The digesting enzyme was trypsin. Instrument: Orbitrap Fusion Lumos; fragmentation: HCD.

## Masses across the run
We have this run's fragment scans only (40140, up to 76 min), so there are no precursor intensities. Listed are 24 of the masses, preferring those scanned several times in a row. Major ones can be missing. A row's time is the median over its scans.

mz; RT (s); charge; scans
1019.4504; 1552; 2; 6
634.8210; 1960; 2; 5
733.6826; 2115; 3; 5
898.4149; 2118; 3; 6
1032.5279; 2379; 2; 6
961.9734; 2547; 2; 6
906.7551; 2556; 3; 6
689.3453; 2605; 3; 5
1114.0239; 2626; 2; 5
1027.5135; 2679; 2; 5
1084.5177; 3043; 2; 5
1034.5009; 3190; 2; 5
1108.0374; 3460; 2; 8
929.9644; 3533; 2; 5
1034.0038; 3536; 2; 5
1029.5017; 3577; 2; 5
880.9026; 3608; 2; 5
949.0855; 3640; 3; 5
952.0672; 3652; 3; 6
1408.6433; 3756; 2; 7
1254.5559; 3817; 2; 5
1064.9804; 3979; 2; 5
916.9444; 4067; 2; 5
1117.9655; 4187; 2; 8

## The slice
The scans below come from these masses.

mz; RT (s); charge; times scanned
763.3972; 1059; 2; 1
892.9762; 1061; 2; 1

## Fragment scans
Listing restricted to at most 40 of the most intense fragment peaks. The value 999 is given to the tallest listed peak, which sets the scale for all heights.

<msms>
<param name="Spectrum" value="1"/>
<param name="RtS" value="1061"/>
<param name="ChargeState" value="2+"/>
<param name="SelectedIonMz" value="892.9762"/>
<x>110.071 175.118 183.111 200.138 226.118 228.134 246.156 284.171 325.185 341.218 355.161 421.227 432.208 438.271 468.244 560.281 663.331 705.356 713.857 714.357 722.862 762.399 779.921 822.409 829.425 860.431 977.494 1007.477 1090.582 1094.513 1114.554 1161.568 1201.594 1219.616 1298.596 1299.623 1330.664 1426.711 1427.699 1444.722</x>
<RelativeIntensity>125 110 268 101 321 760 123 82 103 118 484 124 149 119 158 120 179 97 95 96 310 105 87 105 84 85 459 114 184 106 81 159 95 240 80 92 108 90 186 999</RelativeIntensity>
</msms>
Ranked matches:
  GAVLPQEISQVNQHHK, 99%
What each peak is:
- H immonium, 110.071
- a3+, 200.138
- internal PQ, 226.118
- b3+, 228.134
- y2+, 284.171
- b4+, 341.218
- internal PQE, 355.161
- y3+, 421.227
- b5+, 438.271
- internal LPQE, 468.244
- y5+, 663.331
- y12-H2O++, 713.857
- y12-NH3++, 714.357
- y12++, 722.862
- y6+, 762.399
- y8+, 977.494
- y9+, 1090.582
- y10-H2O+, 1201.594
- y10+, 1219.616
- y11-NH3+, 1330.664
- y12-H2O+, 1426.711
- y12-NH3+, 1427.699
- y12+, 1444.722

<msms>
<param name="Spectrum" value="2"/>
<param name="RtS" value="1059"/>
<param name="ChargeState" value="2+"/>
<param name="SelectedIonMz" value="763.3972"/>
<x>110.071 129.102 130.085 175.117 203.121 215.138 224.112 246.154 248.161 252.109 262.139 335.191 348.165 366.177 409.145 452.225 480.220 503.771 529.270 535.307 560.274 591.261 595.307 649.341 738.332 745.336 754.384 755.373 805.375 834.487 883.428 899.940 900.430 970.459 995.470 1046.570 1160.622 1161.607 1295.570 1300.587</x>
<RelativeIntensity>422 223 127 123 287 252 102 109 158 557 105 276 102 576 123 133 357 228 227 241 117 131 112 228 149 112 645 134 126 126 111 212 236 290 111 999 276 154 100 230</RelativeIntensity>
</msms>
Ranked matches:
  VEHNPDLSVTVSTK, 99%
What each peak is:
- H immonium, 110.071
- y1-H2O+, 129.102
- y1-NH3+, 130.085
- internal HN-CO, 224.112
- y2+, 248.161
- internal HN, 252.109
- y3+, 335.191
- b3-H2O+, 348.165
- b3+, 366.177
- a4+, 452.225
- b4+, 480.220
- y5+, 535.307
- y12++, 649.341
- precursor-H2O++, 754.384
- b7+, 805.375
- y8+, 834.487
- y10+, 1046.570
- y11+, 1160.622

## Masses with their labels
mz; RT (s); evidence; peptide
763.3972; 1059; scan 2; VEHNPDLSVTVSTK
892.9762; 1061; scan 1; GAVLPQEISQVNQHHK